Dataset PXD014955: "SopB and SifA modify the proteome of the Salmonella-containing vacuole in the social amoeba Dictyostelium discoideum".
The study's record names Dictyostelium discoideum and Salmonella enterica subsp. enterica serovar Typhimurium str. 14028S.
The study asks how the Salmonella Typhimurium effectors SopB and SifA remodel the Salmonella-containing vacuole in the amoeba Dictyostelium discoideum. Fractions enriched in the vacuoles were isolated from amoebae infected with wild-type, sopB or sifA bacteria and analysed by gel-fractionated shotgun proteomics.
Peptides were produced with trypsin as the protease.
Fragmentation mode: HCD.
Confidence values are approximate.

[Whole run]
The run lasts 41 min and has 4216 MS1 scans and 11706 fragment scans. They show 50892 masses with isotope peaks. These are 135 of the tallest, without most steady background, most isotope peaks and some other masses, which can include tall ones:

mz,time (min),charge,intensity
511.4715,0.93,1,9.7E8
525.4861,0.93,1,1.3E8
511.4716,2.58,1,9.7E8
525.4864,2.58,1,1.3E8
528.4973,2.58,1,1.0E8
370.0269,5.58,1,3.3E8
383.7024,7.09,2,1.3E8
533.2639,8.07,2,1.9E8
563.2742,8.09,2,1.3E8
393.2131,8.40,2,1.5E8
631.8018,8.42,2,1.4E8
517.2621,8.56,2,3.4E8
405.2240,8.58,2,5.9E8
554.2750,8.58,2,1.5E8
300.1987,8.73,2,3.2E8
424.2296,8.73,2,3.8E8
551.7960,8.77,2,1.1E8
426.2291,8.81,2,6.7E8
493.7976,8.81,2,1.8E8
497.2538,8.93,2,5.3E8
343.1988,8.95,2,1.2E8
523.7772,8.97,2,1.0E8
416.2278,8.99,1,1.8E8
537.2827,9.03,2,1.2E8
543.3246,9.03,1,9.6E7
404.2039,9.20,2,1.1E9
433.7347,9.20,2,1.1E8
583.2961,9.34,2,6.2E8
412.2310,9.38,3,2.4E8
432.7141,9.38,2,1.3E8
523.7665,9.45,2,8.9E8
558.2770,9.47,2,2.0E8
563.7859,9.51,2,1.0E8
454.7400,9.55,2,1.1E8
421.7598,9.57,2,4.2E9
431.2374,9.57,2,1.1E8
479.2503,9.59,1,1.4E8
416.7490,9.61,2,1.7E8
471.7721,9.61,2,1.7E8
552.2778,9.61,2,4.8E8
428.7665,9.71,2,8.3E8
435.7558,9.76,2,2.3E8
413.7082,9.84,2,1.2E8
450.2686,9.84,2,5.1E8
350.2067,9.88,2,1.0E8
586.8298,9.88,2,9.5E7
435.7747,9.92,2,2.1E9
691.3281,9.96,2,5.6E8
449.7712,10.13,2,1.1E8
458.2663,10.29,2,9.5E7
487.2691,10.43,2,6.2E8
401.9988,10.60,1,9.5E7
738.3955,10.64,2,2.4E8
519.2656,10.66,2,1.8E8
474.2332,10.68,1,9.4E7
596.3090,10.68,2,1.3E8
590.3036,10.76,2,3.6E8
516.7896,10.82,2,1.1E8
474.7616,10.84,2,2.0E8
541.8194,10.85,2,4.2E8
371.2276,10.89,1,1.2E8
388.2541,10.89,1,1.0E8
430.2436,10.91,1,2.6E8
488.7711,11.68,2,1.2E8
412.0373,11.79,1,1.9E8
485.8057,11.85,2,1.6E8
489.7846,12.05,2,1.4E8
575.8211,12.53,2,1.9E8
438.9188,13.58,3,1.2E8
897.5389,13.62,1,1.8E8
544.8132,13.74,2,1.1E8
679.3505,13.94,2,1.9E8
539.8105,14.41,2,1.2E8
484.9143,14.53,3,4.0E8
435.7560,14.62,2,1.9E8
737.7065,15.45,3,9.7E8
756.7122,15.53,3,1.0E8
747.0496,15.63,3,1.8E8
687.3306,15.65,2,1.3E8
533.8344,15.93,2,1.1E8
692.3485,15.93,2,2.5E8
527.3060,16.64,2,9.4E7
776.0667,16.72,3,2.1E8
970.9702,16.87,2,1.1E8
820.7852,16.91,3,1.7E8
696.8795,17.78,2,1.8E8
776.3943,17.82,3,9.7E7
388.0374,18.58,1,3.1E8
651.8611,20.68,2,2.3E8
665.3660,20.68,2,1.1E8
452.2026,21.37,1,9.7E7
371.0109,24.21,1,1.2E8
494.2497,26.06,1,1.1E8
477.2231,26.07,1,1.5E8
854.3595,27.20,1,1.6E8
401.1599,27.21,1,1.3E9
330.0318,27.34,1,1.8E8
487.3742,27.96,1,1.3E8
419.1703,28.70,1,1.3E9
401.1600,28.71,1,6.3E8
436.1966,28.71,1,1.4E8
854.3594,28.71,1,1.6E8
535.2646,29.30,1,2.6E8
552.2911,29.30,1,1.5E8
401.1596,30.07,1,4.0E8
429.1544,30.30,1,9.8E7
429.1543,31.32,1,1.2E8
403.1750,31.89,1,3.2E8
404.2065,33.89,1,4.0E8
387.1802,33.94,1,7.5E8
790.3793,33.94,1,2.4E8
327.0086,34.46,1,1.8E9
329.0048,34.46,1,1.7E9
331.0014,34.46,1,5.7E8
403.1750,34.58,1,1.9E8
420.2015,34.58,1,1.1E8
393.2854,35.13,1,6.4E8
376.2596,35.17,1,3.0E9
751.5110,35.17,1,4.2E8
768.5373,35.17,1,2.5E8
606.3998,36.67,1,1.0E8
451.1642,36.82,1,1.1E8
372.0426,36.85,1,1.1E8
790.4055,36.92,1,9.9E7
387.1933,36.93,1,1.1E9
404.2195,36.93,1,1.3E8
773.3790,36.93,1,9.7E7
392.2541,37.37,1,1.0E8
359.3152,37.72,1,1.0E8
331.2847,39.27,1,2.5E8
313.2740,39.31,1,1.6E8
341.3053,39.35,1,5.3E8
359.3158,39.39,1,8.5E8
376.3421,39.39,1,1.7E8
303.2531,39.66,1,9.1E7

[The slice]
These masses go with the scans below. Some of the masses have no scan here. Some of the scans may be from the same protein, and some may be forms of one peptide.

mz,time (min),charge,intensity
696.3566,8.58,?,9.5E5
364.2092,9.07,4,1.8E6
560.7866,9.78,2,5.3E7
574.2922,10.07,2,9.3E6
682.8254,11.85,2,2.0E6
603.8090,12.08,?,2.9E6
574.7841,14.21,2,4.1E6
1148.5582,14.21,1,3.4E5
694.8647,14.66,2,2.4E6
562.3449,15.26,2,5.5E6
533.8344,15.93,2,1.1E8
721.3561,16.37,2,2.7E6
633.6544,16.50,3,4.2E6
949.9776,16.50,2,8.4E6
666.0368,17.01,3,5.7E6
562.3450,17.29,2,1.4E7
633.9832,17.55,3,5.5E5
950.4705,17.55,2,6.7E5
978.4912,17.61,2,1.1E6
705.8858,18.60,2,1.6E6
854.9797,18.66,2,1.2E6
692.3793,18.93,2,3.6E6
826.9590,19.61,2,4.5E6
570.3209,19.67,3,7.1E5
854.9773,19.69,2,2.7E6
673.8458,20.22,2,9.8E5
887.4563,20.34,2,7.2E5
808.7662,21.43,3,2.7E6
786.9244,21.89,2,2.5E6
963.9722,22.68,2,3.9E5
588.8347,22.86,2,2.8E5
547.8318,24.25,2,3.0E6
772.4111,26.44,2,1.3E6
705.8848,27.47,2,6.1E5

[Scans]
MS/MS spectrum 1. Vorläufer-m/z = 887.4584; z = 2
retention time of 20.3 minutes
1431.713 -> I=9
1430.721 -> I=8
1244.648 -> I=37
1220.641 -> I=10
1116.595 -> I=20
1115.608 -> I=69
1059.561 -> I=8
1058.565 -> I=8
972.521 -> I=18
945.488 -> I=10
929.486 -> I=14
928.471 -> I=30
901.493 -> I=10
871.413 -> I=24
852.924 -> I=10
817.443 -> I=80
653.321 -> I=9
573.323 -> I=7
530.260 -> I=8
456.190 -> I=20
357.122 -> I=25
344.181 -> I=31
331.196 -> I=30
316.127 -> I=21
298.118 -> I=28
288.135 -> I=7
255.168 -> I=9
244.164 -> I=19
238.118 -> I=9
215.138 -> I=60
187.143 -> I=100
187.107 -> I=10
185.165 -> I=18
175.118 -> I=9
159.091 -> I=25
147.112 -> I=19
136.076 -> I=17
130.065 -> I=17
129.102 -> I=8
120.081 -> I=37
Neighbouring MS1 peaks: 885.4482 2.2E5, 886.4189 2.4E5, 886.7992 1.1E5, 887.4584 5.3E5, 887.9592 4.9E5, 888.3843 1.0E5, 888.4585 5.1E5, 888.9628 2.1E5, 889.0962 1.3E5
Matched peaks: a2 = 187.143 | y7 = 817.443 | y10 = 1115.608 | b2 = 215.138 | imm(F) = 120.081 | y11 = 1244.648 | b3 = 344.181 | y3 = 331.196 | y8-NH3 = 928.471 | internal-EW-H2O = 298.118 | imm(W) = 159.091 | internal-EW = 316.127 | y2 = 244.164 | y1 = 147.112 | y12 isotope = 1431.713 | y12 = 1430.721 | y1-H2O = 129.102 | b4 = 530.260 | internal-EW-CO = 288.135 | y5 = 573.323
Proposed peptide: TIEWEGIQPFLESPK 0.99

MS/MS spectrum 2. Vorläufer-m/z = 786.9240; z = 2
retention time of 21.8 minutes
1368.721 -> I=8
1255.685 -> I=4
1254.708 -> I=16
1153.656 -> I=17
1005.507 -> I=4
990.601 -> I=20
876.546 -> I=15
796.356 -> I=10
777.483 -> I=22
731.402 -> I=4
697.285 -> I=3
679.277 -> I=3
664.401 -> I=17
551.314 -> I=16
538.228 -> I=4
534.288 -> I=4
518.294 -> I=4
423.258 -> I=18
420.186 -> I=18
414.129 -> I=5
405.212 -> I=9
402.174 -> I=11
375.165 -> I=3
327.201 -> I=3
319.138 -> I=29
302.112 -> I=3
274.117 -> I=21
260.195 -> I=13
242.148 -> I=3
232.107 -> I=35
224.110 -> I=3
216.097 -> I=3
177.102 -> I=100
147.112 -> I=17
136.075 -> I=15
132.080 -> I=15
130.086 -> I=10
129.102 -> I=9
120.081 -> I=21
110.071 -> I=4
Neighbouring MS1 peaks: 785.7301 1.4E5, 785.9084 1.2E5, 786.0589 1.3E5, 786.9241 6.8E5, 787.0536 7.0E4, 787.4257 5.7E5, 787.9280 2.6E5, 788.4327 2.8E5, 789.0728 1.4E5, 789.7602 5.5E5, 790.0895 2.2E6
Matched peaks: a1 = 177.102 | b2 = 319.138 | y6 = 777.483 | imm(F) = 120.081 | y8 = 990.601 | b3 = 420.186 | y3 = 423.258 | y5 = 664.401 | y9 = 1153.656 | y1 = 147.112 | y10 = 1254.708 | y4 = 551.314 | imm(Y) = 136.075 | y7 = 876.546 | y2 = 260.195 | b3-H2O = 402.174 | y1-NH3 = 130.086 | b6 = 796.356 | internal-LQY = 405.212 | y1-H2O = 129.102 | y4-NH3 = 534.288 | b8-NH3 = 1005.507 | internal-LLQY = 518.294 | internal-NVL = 327.201 | internal-LQ = 242.148 | internal-NT = 216.097 | b5-H2O = 679.277 | b2-NH3 = 302.112 | b5 = 697.285
Proposed peptide: [Carbamidomethyl]-FNTYNVLLQYIK 0.60

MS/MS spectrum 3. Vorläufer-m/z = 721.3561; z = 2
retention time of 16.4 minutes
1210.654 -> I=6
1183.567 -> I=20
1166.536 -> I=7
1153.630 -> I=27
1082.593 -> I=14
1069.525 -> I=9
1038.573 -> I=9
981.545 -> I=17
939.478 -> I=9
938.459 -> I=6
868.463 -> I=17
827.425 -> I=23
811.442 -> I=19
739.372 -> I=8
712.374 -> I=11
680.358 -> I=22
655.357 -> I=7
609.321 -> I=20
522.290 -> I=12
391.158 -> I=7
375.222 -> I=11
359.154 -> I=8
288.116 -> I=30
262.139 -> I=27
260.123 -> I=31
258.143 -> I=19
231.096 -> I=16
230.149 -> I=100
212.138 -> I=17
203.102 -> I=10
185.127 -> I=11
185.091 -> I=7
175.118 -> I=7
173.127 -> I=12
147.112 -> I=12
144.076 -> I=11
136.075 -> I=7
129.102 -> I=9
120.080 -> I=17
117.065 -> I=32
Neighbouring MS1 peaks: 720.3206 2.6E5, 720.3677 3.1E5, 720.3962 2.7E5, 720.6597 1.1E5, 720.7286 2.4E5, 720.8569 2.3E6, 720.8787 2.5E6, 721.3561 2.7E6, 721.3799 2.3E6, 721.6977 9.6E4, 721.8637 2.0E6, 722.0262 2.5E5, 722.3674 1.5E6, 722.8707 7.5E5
Matched peaks: no assignments
Proposed peptide: not identified

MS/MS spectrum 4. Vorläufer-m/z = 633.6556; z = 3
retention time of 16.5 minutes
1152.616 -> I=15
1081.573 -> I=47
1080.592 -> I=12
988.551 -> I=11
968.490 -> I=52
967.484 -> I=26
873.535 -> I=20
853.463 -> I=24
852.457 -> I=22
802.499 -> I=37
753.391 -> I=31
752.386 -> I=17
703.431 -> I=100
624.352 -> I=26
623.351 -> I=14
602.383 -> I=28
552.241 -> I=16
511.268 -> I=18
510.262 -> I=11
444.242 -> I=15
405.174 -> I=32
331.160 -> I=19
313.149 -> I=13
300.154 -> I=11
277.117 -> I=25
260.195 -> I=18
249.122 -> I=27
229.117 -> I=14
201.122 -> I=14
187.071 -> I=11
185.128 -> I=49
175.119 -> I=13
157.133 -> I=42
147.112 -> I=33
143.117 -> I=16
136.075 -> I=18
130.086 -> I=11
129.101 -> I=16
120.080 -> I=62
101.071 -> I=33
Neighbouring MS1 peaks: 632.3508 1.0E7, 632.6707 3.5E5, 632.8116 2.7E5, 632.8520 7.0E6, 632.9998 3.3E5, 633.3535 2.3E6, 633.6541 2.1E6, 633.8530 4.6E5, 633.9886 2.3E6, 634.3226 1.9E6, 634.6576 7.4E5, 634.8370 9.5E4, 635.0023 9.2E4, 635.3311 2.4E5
Matched peaks: y6 = 703.431 | imm(F) = 120.080 | y7 = 802.499 | imm(Q) = 101.071 | y1 = 147.112 | b3 = 405.174 | y5 = 602.383 | a2 = 249.122 | b2 = 277.117 | y8 = 873.535 | internal-TTQ = 331.160 | y2 = 260.195 | b4 = 552.241 | y1-H2O = 129.101 | internal-TTQI = 444.242 | internal-VT = 201.122 | internal-TTQ-H2O = 313.149 | internal-AD = 187.071 | y1-NH3 = 130.086
Proposed peptide: FEQFSSNADAVTTQILK 0.99

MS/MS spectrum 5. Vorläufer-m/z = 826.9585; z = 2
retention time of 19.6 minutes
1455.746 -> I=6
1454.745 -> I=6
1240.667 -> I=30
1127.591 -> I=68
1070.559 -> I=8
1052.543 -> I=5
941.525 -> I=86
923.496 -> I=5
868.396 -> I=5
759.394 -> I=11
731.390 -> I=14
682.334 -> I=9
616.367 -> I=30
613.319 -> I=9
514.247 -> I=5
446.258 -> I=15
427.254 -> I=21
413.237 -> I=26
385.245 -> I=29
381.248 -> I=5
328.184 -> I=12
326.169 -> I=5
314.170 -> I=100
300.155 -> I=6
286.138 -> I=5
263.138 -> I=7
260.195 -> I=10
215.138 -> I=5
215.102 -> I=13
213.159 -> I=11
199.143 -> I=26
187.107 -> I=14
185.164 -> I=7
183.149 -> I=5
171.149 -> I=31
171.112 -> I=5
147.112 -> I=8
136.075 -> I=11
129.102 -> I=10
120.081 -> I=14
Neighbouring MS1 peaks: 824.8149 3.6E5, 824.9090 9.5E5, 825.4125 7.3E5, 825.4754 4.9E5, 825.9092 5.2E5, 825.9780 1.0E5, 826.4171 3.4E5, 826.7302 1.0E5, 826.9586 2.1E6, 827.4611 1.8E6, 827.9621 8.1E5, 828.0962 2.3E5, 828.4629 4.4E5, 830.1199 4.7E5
Matched peaks: b3 = 314.170 | y9 = 941.525 | y11 = 1127.591 | a2 = 171.149 | y12 = 1240.667 | y6 = 616.367 | a4 = 385.245 | b2 = 199.143 | b4 = 413.237 | internal-VDVL = 427.254 | y4 = 446.258 | y7 = 731.390 | internal-VD-CO = 187.107 | internal-VD = 215.102 | internal-DVL = 328.184 | internal-VL = 213.159 | y1-H2O = 129.102 | y2 = 260.195 | y1 = 147.112 | y10 = 1070.559 | internal-VL-CO = 185.164 | internal-LGQ[Deamidated] = 300.155 | internal-IDG = 286.138 | internal-PID = 326.169 | internal-LG = 171.112
Proposed peptide: VVDVLGQ[Deamidated]PIDGLGELK 0.99

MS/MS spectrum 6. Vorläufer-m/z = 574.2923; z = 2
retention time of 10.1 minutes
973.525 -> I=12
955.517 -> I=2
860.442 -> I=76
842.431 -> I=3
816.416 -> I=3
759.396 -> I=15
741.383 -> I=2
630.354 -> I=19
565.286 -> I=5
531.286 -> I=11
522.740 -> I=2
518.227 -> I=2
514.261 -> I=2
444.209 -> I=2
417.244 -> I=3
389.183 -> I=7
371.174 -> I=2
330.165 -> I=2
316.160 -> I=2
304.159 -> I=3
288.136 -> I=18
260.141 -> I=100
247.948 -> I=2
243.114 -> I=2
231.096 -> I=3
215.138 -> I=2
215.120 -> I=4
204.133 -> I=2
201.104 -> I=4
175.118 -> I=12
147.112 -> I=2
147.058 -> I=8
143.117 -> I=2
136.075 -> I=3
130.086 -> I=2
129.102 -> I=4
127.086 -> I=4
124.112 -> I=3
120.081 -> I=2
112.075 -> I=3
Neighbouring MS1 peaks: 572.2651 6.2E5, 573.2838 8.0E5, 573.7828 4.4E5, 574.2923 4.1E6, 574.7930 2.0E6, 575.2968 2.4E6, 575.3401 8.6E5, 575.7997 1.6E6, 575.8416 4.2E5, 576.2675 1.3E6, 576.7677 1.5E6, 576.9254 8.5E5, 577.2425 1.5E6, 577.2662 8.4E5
Matched peaks: a2 = 260.141 | y7 = 860.442 | y5 = 630.354 | b2 = 288.136 | y6 = 759.396 | y1 = 175.118 | y8 = 973.525 | y4 = 531.286 | a1 = 147.058 | b3 = 389.183 | precursor-H2O 2+ = 565.286 | y2 = 304.159 | y7-H2O = 842.431 | y3 = 417.244 | internal-TE = 231.096 | b3-H2O = 371.174 | y8-H2O = 955.517 | internal-TEVN = 444.209 | y6-H2O = 741.383 | internal-LT = 215.138 | y4-NH3 = 514.261 | b4 = 518.227 | internal-TEV = 330.165
Proposed peptide: [Carbamyl]-MLTEVNIER 0.85

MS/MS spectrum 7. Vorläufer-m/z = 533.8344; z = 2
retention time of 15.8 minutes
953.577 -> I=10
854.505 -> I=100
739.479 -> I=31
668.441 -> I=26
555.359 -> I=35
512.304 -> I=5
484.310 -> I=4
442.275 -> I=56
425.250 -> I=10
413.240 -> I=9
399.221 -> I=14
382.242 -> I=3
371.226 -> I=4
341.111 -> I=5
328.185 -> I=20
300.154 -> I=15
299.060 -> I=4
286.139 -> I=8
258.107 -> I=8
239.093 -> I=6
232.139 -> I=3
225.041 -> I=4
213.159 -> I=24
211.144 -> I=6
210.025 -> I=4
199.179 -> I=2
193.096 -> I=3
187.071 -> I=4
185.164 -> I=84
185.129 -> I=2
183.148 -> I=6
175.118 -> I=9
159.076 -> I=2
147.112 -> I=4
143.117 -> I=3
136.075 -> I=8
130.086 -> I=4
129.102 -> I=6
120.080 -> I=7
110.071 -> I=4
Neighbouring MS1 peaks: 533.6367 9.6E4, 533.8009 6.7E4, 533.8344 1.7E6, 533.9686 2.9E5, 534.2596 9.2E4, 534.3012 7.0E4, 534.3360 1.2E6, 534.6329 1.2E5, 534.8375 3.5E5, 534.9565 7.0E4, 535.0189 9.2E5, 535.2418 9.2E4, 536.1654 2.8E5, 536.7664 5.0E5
Matched peaks: y8 = 854.505 | a2 = 185.164 | y4 = 442.275 | y5 = 555.359 | y7 = 739.479 | y6 = 668.441 | b2 = 213.159 | b3 = 328.185 | internal-DAL = 300.154 | b4 = 399.221 | y9 = 953.577 | y4-NH3 = 425.250 | y1 = 175.118 | internal-DALL = 413.240 | internal-VDA = 286.139 | internal-LP-CO = 183.148 | internal-LP = 211.144 | b5 = 512.304 | internal-DA = 187.071 | a4 = 371.226 | a5 = 484.310 | y2 = 232.139 | internal-DA-CO = 159.076 | internal-AL = 185.129
Proposed peptide: IVDALLPIGR 0.99

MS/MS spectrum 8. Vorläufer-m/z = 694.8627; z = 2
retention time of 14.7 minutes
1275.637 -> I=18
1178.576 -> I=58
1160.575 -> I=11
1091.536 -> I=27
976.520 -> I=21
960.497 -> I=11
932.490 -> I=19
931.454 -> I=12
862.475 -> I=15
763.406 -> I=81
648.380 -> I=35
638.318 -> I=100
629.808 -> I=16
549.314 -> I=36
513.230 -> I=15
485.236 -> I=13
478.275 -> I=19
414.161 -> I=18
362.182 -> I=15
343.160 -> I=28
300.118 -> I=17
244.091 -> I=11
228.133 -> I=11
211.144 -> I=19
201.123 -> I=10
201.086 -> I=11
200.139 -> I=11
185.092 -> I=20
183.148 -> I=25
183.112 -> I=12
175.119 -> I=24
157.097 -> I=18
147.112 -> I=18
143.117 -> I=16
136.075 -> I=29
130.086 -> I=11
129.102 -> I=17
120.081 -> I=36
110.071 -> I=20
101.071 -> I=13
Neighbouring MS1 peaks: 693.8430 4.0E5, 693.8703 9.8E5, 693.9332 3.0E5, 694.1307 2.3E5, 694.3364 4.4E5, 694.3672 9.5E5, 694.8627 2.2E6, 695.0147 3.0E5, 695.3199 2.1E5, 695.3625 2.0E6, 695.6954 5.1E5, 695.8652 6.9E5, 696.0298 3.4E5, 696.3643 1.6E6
Matched peaks: y12 2+ = 638.318 | y7 = 763.406 | y11 = 1178.576 | y5 = 549.314 | imm(F) = 120.081 | y6 = 648.380 | internal-DVAG = 343.160 | y10 = 1091.536 | a2 = 183.148 | y1 = 175.119 | y9 = 976.520 | internal-PS = 185.092 | b2 = 211.144 | y4 = 478.275 | internal-PS-CO = 157.097 | y12 = 1275.637 | internal-PSDN = 414.161 | internal-PSD = 300.118 | y12-NH3 2+ = 629.808 | y8 = 862.475 | internal-PSDNV = 513.230 | internal-VAG = 228.133 | y11-H2O = 1160.575
Proposed peptide: IPSDNVDVAGFVR 0.99

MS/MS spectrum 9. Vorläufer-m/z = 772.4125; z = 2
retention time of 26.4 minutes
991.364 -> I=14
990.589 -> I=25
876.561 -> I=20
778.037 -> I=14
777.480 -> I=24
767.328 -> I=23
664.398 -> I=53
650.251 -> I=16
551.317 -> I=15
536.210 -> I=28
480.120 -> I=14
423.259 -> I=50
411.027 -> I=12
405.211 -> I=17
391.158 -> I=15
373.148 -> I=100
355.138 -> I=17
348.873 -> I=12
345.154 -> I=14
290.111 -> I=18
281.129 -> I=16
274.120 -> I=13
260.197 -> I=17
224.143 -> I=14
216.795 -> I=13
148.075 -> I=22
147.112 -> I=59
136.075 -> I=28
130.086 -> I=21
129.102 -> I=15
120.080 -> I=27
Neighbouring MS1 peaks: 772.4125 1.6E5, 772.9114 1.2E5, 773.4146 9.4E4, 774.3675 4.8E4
Matched peaks: b3-H2O = 373.148 | y1 = 147.112 | y5 = 664.398 | y3 = 423.259 | imm(Y) = 136.075 | b4-H2O = 536.210 | imm(F) = 120.080 | y8 = 990.589 | y6 = 777.480 | b6 = 767.328 | a1 = 148.075 | y1-NH3 = 130.086 | y7 = 876.561 | b2 = 290.111 | internal-LQY = 405.211 | y2 = 260.197 | b5-H2O = 650.251 | y4 = 551.317 | y1-H2O = 129.102 | b3 = 391.158
Proposed peptide: [Formyl]-FNTYNVLLQYIK 0.90

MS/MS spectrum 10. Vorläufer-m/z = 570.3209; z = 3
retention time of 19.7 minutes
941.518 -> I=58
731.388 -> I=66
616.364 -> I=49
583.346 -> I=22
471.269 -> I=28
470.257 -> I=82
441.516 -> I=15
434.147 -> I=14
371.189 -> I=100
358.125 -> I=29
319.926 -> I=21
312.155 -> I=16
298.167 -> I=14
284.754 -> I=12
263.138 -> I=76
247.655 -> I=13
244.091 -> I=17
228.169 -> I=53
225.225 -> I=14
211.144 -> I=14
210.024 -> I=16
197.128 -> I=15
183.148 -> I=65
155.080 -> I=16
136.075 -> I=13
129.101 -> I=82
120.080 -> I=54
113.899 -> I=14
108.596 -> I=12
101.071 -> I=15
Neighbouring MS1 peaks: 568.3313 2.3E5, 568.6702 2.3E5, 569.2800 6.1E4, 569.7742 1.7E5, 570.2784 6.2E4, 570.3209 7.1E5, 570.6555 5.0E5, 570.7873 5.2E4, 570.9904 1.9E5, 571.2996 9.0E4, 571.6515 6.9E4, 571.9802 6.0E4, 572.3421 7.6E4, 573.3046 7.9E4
Matched peaks: b3 = 371.189 | b4 = 470.257 | a1 = 129.101 | y7 = 731.388 | internal-PI-CO = 183.148 | y9 = 941.518 | a2 = 228.169 | y6 = 616.364 | y9 2+ = 471.269 | b5 = 583.346 | imm(Q) = 101.071 | internal-PI = 211.144
Proposed peptide: [Carbamidomethyl]-VVDVLGQPIDGLGELK 0.35

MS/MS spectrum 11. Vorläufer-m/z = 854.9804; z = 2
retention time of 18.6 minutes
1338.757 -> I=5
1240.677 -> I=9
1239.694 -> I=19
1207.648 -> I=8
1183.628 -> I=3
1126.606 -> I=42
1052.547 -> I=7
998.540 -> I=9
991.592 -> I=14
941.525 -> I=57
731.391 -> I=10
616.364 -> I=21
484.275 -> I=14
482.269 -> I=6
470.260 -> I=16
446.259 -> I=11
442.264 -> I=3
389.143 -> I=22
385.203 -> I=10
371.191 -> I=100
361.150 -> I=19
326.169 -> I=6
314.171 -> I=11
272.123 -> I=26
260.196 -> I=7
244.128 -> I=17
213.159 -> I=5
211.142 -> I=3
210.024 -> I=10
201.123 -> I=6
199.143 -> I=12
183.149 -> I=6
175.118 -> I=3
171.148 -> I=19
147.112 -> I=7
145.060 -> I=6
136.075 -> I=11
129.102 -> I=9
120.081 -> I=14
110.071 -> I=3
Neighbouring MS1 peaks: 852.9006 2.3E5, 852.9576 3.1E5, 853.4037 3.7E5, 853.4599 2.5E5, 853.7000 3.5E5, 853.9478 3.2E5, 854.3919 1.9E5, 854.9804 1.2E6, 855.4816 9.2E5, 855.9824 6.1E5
Relative to scan 5, the neutral mass is about 56.04 Da heavier. The peaks in common include that scan's b2, y1, y2, y4, y6, y7 and y9. Moved by the same mass: that scan's y10 to 1126.606 (y11 here).
Matched peaks: b3 = 371.191 | y9 = 941.525 | y11 = 1126.606 | internal-VD[Carbamidomethyl] = 272.123 | y6 = 616.364 | a2 = 171.148 | y12 = 1239.694 | internal-VD[Carbamidomethyl]-CO = 244.128 | b4 = 470.260 | internal-VD[Carbamidomethyl]VL = 484.275 | b2 = 199.143 | y4 = 446.259 | y7 = 731.391 | y1-H2O = 129.102 | y1 = 147.112 | y2 = 260.196 | internal-PI-CO = 183.149 | internal-PID = 326.169 | y13 = 1338.757 | internal-VL = 213.159 | a4 = 442.264 | internal-PI = 211.142
Proposed peptide: VVD[Carbamidomethyl]VLGQPIDGLGELK 0.75 / [Carbamidomethyl]-VVDVLGQPIDGLGELK 0.15
Same sequence; the site is what is uncertain.

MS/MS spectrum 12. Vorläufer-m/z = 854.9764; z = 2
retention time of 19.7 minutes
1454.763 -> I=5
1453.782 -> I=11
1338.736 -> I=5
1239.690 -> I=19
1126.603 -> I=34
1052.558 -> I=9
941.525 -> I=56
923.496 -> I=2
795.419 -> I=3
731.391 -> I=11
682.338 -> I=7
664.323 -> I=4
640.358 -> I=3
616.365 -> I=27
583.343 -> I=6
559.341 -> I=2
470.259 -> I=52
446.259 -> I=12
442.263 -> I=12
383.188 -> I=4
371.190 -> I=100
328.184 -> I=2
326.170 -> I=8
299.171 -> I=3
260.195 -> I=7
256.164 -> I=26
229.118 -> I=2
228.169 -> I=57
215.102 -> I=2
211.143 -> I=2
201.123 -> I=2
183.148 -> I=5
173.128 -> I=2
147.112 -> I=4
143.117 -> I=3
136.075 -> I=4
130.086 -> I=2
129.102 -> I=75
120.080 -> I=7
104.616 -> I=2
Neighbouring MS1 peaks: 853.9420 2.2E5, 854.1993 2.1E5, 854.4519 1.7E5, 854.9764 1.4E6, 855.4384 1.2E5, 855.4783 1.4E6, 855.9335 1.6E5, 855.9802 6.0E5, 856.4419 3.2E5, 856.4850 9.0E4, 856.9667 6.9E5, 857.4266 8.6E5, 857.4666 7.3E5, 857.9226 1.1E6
Against scan 5, the neutral mass is about 56.04 Da heavier. Recurring here: scan 5's y1, y2, y4, y6, y7 and y9. Moved by the same mass: that scan's y10 to 1126.603 (y11 here).
Matched peaks: b3 = 371.190 | a1 = 129.102 | a2 = 228.169 | y9 = 941.525 | b4 = 470.259 | y11 = 1126.603 | y6 = 616.365 | b2 = 256.164 | y12 = 1239.690 | a4 = 442.263 | y4 = 446.259 | y7 = 731.391 | y14 = 1453.782 | y10-NH3 = 1052.558 | internal-PID = 326.170 | y2 = 260.195 | b5 = 583.343 | internal-PI-CO = 183.148 | y1 = 147.112 | internal-PIDG = 383.188 | b6 = 640.358 | internal-LGQ = 299.171 | internal-ID = 229.118 | internal-DVL = 328.184 | internal-ID-CO = 201.123 | y5 = 559.341 | internal-VD = 215.102 | y1-NH3 = 130.086 | internal-PI = 211.143
Proposed peptide: [Carbamidomethyl]-VVDVLGQPIDGLGELK 0.75

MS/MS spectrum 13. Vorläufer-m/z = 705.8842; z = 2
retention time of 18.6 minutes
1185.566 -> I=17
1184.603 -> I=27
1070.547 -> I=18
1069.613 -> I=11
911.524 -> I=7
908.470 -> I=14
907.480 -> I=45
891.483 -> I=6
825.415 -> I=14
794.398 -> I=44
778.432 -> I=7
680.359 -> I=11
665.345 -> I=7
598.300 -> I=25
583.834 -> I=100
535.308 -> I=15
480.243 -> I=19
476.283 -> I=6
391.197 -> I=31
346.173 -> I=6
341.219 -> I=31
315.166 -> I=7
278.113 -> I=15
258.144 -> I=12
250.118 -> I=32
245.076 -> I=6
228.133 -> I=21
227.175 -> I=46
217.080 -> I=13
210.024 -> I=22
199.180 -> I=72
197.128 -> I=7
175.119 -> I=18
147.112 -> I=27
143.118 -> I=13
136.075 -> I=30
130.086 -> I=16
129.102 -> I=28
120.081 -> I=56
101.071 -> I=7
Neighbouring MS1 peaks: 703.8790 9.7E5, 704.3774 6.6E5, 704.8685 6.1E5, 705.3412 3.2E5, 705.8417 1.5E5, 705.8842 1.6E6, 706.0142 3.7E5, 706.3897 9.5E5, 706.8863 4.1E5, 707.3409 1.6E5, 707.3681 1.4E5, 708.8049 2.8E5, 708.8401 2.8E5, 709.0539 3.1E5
Matched peaks: a2 = 199.180 | imm(F) = 120.081 | b2 = 227.175 | y8 = 907.480 | y7 = 794.398 | internal-NY-CO = 250.118 | b3 = 341.219 | y3-H2O = 391.197 | imm(Y) = 136.075 | y1-H2O = 129.102 | y1 = 147.112 | y10 = 1184.603 | internal-LN = 228.133 | y4 = 480.243 | y9 = 1070.547 | y1-NH3 = 130.086 | internal-NY = 278.113 | y6 = 680.359 | internal-INS = 315.166
Proposed peptide: LLNYINSIAS[Formyl]FK 0.85

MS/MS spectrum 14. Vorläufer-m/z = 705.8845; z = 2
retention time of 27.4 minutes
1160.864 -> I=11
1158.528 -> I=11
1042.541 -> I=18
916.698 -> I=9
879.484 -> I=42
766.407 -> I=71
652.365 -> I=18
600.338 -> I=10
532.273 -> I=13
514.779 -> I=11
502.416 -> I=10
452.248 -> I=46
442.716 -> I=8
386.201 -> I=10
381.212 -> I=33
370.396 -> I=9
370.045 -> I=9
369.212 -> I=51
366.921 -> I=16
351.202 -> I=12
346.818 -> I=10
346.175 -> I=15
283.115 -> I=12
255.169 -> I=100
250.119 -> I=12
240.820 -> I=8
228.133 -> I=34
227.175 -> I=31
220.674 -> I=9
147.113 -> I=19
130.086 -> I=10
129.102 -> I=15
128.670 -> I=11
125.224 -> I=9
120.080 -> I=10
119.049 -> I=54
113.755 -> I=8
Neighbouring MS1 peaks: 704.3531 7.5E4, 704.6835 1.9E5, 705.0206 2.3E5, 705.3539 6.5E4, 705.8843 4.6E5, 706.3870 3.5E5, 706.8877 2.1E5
Matched peaks: b2 = 255.169 | y7 = 766.407 | b3 = 369.212 | y4 = 452.248 | y8 = 879.484 | internal-LN = 228.133 | y3 = 381.212 | a2 = 227.175 | y1 = 147.113 | y9 = 1042.541 | y6 = 652.365 | y1-H2O = 129.102 | b4 = 532.273 | b3-H2O = 351.202 | y1-NH3 = 130.086 | internal-NSIA = 386.201 | imm(F) = 120.080
Proposed peptide: [Formyl]-LLNYINSIASFK 0.85

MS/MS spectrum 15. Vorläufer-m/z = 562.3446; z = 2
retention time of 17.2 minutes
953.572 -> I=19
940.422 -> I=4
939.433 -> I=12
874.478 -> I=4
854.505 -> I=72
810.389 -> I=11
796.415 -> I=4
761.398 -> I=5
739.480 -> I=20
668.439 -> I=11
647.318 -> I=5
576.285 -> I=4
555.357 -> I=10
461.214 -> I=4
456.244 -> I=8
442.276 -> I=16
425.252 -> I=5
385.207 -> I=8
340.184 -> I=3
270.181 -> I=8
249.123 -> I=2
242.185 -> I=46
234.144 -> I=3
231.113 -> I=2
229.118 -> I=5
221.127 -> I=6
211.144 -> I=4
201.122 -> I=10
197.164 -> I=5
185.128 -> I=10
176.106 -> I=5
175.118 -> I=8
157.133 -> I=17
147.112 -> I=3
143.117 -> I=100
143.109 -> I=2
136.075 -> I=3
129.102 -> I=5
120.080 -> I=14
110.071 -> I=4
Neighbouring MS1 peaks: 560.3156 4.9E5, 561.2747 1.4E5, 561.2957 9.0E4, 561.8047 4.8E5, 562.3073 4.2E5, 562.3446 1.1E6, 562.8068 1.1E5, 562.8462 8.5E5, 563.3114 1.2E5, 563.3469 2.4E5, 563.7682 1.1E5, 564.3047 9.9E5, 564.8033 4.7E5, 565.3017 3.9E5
Relative to scan 7, the neutral mass is about 57.02 Da heavier. Shared peaks include scan 7's y1, y4, y5, y6, y7, y8 and y9. Shifted by that mass: that scan's b2 to 270.181, b3 to 385.207, b4 to 456.244.
Matched peaks: a1 = 143.117 | y8 = 854.505 | a2 = 242.185 | y7 = 739.480 | y9 = 953.572 | internal-AL-CO = 157.133 | y4 = 442.276 | y6 = 668.439 | internal-AL = 185.128 | y5 = 555.357 | y1 = 175.118 | b4 = 456.244 | b3 = 385.207 | b2 = 270.181 | y4-NH3 = 425.252 | internal-LP = 211.144
Proposed peptide: [Carbamidomethyl]-IVDALLPIGR 0.85

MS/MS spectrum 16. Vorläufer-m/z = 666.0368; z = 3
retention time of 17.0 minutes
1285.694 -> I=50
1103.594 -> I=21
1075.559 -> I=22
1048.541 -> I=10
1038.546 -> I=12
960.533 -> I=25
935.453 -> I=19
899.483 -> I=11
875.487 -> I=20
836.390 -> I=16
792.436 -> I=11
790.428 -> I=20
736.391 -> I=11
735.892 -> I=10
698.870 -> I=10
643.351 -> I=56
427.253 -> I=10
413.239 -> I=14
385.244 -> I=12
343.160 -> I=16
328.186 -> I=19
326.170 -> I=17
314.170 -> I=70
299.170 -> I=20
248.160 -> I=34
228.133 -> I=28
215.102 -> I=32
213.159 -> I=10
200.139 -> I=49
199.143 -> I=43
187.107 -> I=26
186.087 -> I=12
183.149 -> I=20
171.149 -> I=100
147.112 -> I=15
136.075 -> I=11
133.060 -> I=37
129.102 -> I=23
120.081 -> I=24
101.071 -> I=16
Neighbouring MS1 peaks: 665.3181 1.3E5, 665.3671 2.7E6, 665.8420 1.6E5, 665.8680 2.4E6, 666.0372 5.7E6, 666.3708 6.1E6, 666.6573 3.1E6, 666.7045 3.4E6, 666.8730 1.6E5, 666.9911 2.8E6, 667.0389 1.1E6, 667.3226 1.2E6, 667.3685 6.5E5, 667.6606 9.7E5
Against scan 5, this peptide measures about 343.19 Da heavier. The peaks in common include that scan's b2, b3, b4 and y1.
Matched peaks: a2 = 171.149 | b3 = 314.170 | y12 2+ = 643.351 | y12 = 1285.694 | b2 = 199.143 | y2 = 248.160 | internal-VD = 215.102 | internal-GLG = 228.133 | internal-VD-CO = 187.107 | y9 = 960.533 | y1-H2O = 129.102 | y10 = 1075.559 | y7 = 790.428 | internal-LGQ = 299.170 | internal-DVL = 328.186 | internal-PID = 326.170 | internal-DGLG = 343.160 | imm(Q) = 101.071 | y1 = 147.112 | b4 = 413.239 | a4 = 385.244 | internal-GQ = 186.087 | y17 2+ = 899.483 | y15 2+ = 792.436 | y14 2+ isotope = 736.391 | y14 2+ = 735.892 | internal-VL = 213.159 | internal-VDVL = 427.253 | y13-NH3 2+ = 698.870
Proposed peptide: VVDVLGQPIDGLGELKDTK 0.99

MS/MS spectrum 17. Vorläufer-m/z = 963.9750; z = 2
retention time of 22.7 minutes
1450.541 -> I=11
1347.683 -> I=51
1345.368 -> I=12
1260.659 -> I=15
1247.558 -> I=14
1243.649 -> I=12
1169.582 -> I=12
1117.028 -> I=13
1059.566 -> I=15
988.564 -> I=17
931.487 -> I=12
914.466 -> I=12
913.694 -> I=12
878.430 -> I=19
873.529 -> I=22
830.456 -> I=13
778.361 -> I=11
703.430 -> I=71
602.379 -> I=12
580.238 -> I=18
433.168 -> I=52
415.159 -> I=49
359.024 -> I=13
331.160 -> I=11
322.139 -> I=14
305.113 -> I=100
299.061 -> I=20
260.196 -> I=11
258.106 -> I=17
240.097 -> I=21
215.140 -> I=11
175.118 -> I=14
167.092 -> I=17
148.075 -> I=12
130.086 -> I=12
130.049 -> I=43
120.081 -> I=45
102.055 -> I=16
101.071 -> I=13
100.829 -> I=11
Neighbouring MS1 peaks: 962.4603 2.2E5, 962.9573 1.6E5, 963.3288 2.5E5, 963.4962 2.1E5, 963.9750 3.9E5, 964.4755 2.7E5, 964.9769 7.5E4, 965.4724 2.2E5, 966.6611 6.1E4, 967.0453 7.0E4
Relative to scan 4, this peptide measures about 27.99 Da heavier. The peaks in common include scan 4's y2, y5, y6 and y8. Moved by the same mass: scan 4's b2 to 305.113, b3 to 433.168, b4 to 580.238.
Matched peaks: b2 = 305.113 | y6 = 703.430 | b3 = 433.168 | y13 = 1347.683 | b3-H2O = 415.159 | imm(F) = 120.081 | y8 = 873.529 | internal-EQ-H2O = 240.097 | b4 = 580.238 | internal-EQ = 258.106 | y9 = 988.564 | imm(E) = 102.055 | y12 = 1260.659 | internal-FSS = 322.139 | imm(Q) = 101.071 | y12-NH3 = 1243.649 | a1 = 148.075 | y1-NH3 = 130.086 | y5 = 602.379 | y2 = 260.196 | internal-TTQ = 331.160
Proposed peptide: [Formyl]-FEQFSSNADAVTTQILK 0.85

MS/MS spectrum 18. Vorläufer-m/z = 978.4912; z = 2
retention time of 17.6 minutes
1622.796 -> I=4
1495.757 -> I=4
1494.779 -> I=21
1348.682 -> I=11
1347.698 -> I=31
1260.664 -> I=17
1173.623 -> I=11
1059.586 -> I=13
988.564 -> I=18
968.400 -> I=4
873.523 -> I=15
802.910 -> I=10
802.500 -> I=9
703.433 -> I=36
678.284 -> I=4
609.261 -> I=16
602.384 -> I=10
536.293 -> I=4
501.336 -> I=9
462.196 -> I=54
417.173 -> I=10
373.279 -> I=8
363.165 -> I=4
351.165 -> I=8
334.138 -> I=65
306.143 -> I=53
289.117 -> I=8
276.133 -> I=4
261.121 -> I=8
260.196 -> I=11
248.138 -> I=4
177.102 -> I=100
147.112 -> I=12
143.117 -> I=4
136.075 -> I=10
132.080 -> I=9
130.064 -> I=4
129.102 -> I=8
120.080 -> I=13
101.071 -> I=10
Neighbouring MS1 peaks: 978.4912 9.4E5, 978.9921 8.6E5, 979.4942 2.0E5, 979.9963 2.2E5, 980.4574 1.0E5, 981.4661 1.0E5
Compared with scan 4, this peptide measures about 57.02 Da heavier. Recurring here: scan 4's y1, y2, y5, y6, y7 and y8. Moved by the same mass: scan 4's b2 to 334.138, b3 to 462.196, b4 to 609.261.
Matched peaks: a1 = 177.102 | b2 = 334.138 | b3 = 462.196 | a2 = 306.143 | y6 = 703.433 | y13 = 1347.698 | y14 = 1494.779 | y9 = 988.564 | y12 = 1260.664 | b4 = 609.261 | y8 = 873.523 | y10 = 1059.586 | imm(F) = 120.080 | y1 = 147.112 | y2 = 260.196 | y11 = 1173.623 | y5 = 602.384 | y15-H2O 2+ = 802.910 | imm(Q) = 101.071 | y7 = 802.500 | y4 = 501.336 | y3 = 373.279 | y1-H2O = 129.102 | internal-QF-CO = 248.138 | internal-QF = 276.133 | b8 = 968.400 | internal-QFS = 363.165 | b5-H2O = 678.284
Proposed peptide: [Carbamidomethyl]-FEQFSSNADAVTTQILK 0.60 / FE[Carbamidomethyl]QFSSNADAVTTQILK 0.10
Same sequence; the site is what is uncertain.

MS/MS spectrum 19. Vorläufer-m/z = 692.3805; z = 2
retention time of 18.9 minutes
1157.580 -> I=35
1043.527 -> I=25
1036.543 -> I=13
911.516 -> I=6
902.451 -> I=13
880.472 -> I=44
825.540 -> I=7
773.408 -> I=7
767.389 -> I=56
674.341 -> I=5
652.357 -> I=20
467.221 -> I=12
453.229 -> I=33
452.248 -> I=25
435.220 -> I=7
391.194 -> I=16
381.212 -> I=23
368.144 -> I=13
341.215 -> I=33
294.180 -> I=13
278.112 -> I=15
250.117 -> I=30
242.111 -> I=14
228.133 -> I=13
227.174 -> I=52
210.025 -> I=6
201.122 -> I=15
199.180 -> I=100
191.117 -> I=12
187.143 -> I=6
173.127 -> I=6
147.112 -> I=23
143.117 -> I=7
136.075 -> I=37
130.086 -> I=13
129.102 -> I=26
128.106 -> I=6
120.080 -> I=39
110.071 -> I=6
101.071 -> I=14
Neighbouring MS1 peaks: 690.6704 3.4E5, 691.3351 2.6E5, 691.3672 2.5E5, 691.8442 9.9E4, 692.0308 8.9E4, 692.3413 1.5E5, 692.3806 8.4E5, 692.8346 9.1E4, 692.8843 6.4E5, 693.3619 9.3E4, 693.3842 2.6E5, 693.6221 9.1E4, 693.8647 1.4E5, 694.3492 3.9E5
Compared with scan 13, the neutral mass is about 27.01 Da lighter. Recurring here: that scan's b2, b3 and y1. Moved by the same mass: that scan's y7 to 767.389, y8 to 880.472, y9 to 1043.527, y10 to 1157.580.
Matched peaks: a2 = 199.180 | y7 = 767.389 | b2 = 227.174 | y8 = 880.472 | imm(F) = 120.080 | imm(Y) = 136.075 | y10 = 1157.580 | b3 = 341.215 | internal-NY-CO = 250.117 | y1-H2O = 129.102 | y4 = 452.248 | y9 = 1043.527 | y1 = 147.112 | y3 = 381.212 | y6 = 652.357 | internal-LNY = 391.194 | internal-SI = 201.122 | internal-NY = 278.112 | y1-NH3 = 130.086 | internal-LN = 228.133 | y2 = 294.180 | y4-NH3 = 435.220 | internal-SI-CO = 173.127
Proposed peptide: LLNYIN[Deamidated]SIASFK 0.99

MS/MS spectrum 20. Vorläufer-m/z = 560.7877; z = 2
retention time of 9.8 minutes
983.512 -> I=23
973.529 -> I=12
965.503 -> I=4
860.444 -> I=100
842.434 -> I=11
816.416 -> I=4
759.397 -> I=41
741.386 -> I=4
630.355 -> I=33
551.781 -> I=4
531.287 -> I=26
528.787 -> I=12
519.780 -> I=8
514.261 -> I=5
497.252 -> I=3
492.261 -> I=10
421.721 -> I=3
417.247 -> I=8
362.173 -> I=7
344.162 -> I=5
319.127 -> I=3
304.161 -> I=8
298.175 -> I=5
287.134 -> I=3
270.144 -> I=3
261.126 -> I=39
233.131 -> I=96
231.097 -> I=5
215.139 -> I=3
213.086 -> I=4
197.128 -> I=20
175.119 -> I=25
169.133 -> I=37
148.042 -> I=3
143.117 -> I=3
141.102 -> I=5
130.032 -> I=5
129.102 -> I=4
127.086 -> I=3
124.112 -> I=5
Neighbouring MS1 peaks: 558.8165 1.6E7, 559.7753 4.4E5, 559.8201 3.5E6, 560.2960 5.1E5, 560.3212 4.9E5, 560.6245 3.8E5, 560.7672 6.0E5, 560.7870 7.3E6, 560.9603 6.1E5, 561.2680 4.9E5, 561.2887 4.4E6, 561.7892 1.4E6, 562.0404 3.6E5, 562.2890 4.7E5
Relative to scan 6, this peptide measures about 27.01 Da lighter. Recurring here: that scan's y1, y2, y3, y4, y5, y6, y7 and y8. Moved by the same mass: scan 6's b2 to 261.126, b3 to 362.173.
Matched peaks: y7 = 860.444 | a2 = 233.131 | y6 = 759.397 | b2 = 261.126 | y5 = 630.355 | y4 = 531.287 | y1 = 175.119 | b2-CH4SO = 197.128 | y8 = 973.529 | precursor-CH4SO 2+ = 528.787 | y7-H2O = 842.434 | y2 = 304.161 | y3 = 417.247 | b3 = 362.173 | b3-CH4SO = 298.175 | internal-TE = 231.097 | y4-NH3 = 514.261 | b3-H2O = 344.162 | internal-TE-H2O = 213.086 | precursor-H2O 2+ = 551.781 | y6-H2O = 741.386 | y7-H2O 2+ = 421.721 | internal-LT = 215.139 | y2-NH3 = 287.134
Proposed peptide: M[Oxidation]LTEVNIER 0.99

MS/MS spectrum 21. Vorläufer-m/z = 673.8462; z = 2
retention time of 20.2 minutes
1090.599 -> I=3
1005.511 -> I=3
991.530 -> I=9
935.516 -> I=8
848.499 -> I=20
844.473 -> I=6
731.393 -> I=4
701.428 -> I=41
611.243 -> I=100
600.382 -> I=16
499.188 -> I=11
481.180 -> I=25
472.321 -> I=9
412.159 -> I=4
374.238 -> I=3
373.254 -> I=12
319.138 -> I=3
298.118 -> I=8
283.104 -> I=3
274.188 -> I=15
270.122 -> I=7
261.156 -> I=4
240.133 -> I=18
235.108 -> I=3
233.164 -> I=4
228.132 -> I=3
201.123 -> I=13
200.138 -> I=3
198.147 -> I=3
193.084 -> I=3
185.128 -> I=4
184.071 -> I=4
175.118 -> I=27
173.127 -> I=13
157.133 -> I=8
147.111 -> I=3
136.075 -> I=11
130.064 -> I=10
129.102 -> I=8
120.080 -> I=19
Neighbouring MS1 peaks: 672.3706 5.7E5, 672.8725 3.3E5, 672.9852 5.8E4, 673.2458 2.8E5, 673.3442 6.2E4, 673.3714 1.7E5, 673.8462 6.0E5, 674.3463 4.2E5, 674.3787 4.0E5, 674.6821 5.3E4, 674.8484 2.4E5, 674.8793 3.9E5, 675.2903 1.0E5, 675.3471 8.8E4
Matched peaks: y6 = 701.428 | y1 = 175.118 | b4-H2O = 481.180 | y7 = 848.499 | imm(F) = 120.080 | y5 = 600.382 | y2 = 274.188 | y3 = 373.254 | b4 = 499.188 | y4 = 472.321 | b2 = 298.118 | y8 = 935.516 | a2 = 270.122 | b3 = 412.159 | internal-QV = 228.132 | internal-QV-CO = 200.138 | internal-SF = 235.108
Proposed peptide: [Gln->pyro-Glu]-QWNSFTQVVVR 0.99

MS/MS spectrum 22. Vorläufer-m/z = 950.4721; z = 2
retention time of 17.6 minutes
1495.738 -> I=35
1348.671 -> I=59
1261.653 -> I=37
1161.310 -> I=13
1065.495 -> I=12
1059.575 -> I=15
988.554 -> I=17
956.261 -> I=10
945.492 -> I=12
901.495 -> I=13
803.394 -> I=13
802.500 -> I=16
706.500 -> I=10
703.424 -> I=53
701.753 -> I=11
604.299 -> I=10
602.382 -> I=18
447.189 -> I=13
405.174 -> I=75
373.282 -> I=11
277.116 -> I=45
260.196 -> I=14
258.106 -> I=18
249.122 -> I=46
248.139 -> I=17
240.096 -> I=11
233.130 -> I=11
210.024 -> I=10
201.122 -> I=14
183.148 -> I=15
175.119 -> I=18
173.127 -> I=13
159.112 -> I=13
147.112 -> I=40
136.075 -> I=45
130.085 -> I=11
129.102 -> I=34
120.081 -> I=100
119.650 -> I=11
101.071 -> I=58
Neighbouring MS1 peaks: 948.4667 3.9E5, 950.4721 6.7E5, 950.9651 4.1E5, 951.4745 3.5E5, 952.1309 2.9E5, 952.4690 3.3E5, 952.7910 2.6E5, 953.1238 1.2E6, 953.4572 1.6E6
Relative to scan 4, the neutral mass is about 0.98 Da heavier. Recurring here: that scan's b2, b3, y1, y2, y5, y6 and y7.
Matched peaks: imm(F) = 120.081 | b3 = 405.174 | y13 = 1348.671 | imm(Q) = 101.071 | y6 = 703.424 | a2 = 249.122 | b2 = 277.116 | y1 = 147.112 | y12 = 1261.653 | y14 = 1495.738 | y1-H2O = 129.102 | y5 = 602.382 | internal-EQ = 258.106 | y9 = 988.554 | y7 = 802.500 | y2 = 260.196 | internal-VT = 201.122 | internal-VT-CO = 173.127 | y15-H2O 2+ = 803.394 | internal-EQ-H2O = 240.096 | y1-NH3 = 130.085 | y3 = 373.282
Proposed peptide: FEQFSSN[Deamidated]ADAVTTQILK 0.95

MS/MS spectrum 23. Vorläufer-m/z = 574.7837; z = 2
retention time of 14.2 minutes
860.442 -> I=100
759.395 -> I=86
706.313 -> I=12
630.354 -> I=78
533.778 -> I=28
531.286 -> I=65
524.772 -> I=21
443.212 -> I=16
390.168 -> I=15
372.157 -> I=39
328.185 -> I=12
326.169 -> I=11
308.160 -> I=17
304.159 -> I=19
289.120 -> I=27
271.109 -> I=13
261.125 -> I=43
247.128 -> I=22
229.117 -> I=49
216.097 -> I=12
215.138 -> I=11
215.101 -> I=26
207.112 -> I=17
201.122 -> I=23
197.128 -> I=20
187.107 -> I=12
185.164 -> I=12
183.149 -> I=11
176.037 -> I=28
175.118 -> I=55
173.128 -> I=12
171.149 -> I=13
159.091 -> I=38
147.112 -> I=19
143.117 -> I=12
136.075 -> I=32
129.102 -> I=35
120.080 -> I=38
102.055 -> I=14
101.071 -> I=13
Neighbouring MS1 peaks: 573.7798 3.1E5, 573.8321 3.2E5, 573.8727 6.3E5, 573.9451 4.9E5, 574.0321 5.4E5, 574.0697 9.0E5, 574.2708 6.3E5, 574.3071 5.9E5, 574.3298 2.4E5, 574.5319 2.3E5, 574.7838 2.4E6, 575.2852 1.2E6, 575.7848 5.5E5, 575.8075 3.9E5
Relative to scan 20, this peptide measures about 27.99 Da heavier. The peaks in common include that scan's y1, y2, y4, y5, y6 and y7. Shifted by that mass: that scan's b2 to 289.120, b3 to 390.168.
Matched peaks: y7 = 860.442 | y6 = 759.395 | y5 = 630.354 | y4 = 531.286 | y1 = 175.118 | internal-EV = 229.117 | a2 = 261.125 | b3-H2O = 372.157 | b1 = 176.037 | b2 = 289.120 | internal-EV-CO = 201.122 | internal-LT-H2O = 197.128 | y2 = 304.159 | b3 = 390.168 | imm(E) = 102.055 | b2-H2O = 271.109 | b3-CH4SO = 326.169 | internal-LT = 215.138
Proposed peptide: [Formyl]-M[Oxidation]LTEVNIER 0.90

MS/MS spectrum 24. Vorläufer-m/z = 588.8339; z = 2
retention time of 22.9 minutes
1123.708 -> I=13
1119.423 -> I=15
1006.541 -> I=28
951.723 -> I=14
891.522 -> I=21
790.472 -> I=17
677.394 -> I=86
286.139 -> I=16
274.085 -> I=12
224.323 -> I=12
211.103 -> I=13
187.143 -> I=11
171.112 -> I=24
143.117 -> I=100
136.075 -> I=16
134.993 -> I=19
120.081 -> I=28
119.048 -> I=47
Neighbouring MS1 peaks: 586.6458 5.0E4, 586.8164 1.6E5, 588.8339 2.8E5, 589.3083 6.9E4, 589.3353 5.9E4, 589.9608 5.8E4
Matched peaks: a2 = 143.117 | y5 = 677.394 | y8 = 1006.541 | imm(F) = 120.081 | b2 = 171.112 | y7 = 891.522 | y6 = 790.472 | b3 = 286.139
Proposed peptide: GIDTIFELLR 0.90

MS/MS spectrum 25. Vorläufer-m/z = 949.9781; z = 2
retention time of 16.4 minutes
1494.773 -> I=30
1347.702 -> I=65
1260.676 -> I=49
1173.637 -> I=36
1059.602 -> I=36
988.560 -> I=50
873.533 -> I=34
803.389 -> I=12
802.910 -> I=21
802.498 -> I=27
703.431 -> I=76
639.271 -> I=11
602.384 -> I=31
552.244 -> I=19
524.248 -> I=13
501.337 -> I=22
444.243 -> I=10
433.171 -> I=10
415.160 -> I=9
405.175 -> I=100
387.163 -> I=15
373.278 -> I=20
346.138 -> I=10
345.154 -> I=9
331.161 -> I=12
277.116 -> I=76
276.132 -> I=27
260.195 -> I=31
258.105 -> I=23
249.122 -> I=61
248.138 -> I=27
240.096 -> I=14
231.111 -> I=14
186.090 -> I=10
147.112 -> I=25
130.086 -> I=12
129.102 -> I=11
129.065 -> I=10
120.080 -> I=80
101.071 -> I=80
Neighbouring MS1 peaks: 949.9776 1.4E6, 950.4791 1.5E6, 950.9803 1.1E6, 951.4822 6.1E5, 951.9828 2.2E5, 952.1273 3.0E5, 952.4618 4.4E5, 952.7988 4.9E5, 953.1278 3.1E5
Same neutral mass as scan 4, in a different charge state and at about the same time. Shared peaks include scan 4's b3, b4, y1, y2, y5, y6, y7 and y8.
Matched peaks: b3 = 405.175 | imm(F) = 120.080 | imm(Q) = 101.071 | y6 = 703.431 | b2 = 277.116 | y13 = 1347.702 | a2 = 249.122 | y9 = 988.560 | y12 = 1260.676 | y10 = 1059.602 | y11 = 1173.637 | y8 = 873.533 | y5 = 602.384 | y2 = 260.195 | y14 = 1494.773 | internal-QF-CO = 248.138 | y7 = 802.498 | internal-QF = 276.132 | y1 = 147.112 | internal-EQ = 258.105 | y4 = 501.337 | y15-H2O 2+ = 802.910 | y3 = 373.278 | b4 = 552.244 | b3-H2O = 387.163 | internal-EQ-H2O = 240.096 | a4 = 524.248 | internal-TTQ = 331.161 | y1-NH3 = 130.086 | b5 = 639.271 | y1-H2O = 129.102 | internal-TTQI = 444.243
Proposed peptide: FEQFSSNADAVTTQILK 0.99

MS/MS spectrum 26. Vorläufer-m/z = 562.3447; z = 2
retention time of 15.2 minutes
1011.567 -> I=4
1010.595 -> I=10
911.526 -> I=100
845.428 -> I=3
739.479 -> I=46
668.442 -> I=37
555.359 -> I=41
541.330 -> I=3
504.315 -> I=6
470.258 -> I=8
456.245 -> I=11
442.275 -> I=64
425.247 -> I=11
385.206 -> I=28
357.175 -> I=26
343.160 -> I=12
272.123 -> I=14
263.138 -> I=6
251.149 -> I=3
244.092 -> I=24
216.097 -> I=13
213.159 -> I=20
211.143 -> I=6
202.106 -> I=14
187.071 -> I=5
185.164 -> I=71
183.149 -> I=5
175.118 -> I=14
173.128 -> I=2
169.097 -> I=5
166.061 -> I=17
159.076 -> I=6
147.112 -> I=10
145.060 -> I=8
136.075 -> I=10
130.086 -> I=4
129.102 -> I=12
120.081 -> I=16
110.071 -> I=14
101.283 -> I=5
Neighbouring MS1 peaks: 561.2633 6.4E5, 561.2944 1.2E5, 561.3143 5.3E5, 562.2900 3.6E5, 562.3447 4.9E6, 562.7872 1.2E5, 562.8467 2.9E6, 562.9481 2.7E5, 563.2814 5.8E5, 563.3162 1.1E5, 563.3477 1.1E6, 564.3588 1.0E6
Same precursor as scan 15, but 2 min earlier. A modification may sit on another residue here, which would move the fragments between the two sites. Shared peaks include scan 15's b3, b4, y1, y4, y5, y6 and y7.
Matched peaks: y8 = 911.526 | a2 = 185.164 | y4 = 442.275 | y7 = 739.479 | y5 = 555.359 | y6 = 668.442 | b3 = 385.206 | internal-D[Carbamidomethyl]AL = 357.175 | internal-D[Carbamidomethyl]A = 244.092 | b2 = 213.159 | internal-VD[Carbamidomethyl] = 272.123 | y1 = 175.118 | internal-D[Carbamidomethyl]A-CO = 216.097 | internal-VD[Carbamidomethyl]A = 343.160 | y4-NH3 = 425.247 | b4 = 456.245 | y9 = 1010.595 | internal-D[Carbamidomethyl]ALL = 470.258 | internal-LP = 211.143 | internal-LP-CO = 183.149
Proposed peptide: IVD[Carbamidomethyl]ALLPIGR 0.90

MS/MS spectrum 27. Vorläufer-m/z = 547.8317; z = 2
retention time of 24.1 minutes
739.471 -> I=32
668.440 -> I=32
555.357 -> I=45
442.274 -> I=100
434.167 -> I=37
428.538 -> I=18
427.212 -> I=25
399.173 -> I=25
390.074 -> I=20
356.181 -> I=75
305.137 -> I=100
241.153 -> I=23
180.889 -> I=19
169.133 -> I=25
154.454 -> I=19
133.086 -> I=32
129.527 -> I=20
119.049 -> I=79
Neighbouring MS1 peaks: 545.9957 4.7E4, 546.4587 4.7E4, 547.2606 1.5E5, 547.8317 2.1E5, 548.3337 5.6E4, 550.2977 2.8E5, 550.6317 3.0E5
Compared with scan 7, this peptide measures about 27.99 Da heavier. The peaks in common include that scan's y4, y5, y6 and y7. Moved by the same mass: that scan's b2 to 241.153, b3 to 356.181, b4 to 427.212.
Matched peaks: y4 = 442.274 | b3 = 356.181 | y5 = 555.357 | y7 = 739.471 | y6 = 668.440 | b4 = 427.212 | b2 = 241.153
Proposed peptide: [Formyl]-IVDALLPIGR 0.90

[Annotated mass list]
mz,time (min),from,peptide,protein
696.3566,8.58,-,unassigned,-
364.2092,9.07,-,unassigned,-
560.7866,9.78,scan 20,M[Oxidation]LTEVNIER,atp1
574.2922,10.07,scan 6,[Carbamyl]-MLTEVNIER,atp1
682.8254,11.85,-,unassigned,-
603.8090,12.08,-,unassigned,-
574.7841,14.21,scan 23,[Formyl]-M[Oxidation]LTEVNIER,atp1
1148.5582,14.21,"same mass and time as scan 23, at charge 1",[Formyl]-M[Oxidation]LTEVNIER,atp1
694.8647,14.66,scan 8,IPSDNVDVAGFVR,cpvl
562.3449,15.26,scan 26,IVD[Carbamidomethyl]ALLPIGR,atp1
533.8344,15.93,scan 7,IVDALLPIGR,atp1
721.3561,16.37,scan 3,unassigned,-
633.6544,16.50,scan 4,FEQFSSNADAVTTQILK,atp1
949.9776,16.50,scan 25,FEQFSSNADAVTTQILK,atp1
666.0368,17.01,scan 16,VVDVLGQPIDGLGELKDTK,atp1
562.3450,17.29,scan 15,[Carbamidomethyl]-IVDALLPIGR,atp1
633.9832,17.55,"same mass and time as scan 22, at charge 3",FEQFSSN[Deamidated]ADAVTTQILK,atp1
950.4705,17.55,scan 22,FEQFSSN[Deamidated]ADAVTTQILK,atp1
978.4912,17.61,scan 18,[Carbamidomethyl]-FEQFSSNADAVTTQILK (uncertain),"atp1, if the peptide is right"
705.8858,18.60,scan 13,LLNYINSIAS[Formyl]FK,atp1
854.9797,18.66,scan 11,VVD[Carbamidomethyl]VLGQPIDGLGELK (site uncertain),atp1
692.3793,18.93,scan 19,LLNYIN[Deamidated]SIASFK,atp1
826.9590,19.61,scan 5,VVDVLGQ[Deamidated]PIDGLGELK,atp1
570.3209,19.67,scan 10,[Carbamidomethyl]-VVDVLGQPIDGLGELK (only a guess),"atp1, if the peptide is right"
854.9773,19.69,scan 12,[Carbamidomethyl]-VVDVLGQPIDGLGELK (uncertain),"atp1, if the peptide is right"
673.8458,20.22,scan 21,[Gln->pyro-Glu]-QWNSFTQVVVR,cpvl
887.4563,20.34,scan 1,TIEWEGIQPFLESPK,cpvl
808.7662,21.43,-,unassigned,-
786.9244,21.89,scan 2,[Carbamidomethyl]-FNTYNVLLQYIK (uncertain),"atp1, if the peptide is right"
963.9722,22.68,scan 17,[Formyl]-FEQFSSNADAVTTQILK,atp1
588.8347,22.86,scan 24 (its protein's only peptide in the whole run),GIDTIFELLR,gxcC (rests on one peptide)
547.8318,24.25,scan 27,[Formyl]-IVDALLPIGR,atp1
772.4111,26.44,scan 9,[Formyl]-FNTYNVLLQYIK,atp1
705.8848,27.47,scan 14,[Formyl]-LLNYINSIASFK,atp1

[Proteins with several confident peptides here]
- Scans 1, 8 and 21: 3 peptides of Probable serine carboxypeptidase CPVL (cpvl, Q869Q8). These scans cover residues 428-442 and 447-470 of its 500 residues.
- Scans 4, 5, 6, 7, 9, 11, 13, 14, 15, 16, 17, 19, 20, 22, 23, 25, 26 and 27: 7 peptides of ATP synthase subunit alpha, mitochondrial (atp1, Q9XPJ9). These scans cover residues 6-14, 17-28, 123-141, 171-180, 415-431 and 480-491 of its 519 residues. Scans 2, 10, 12 and 18 may belong here too.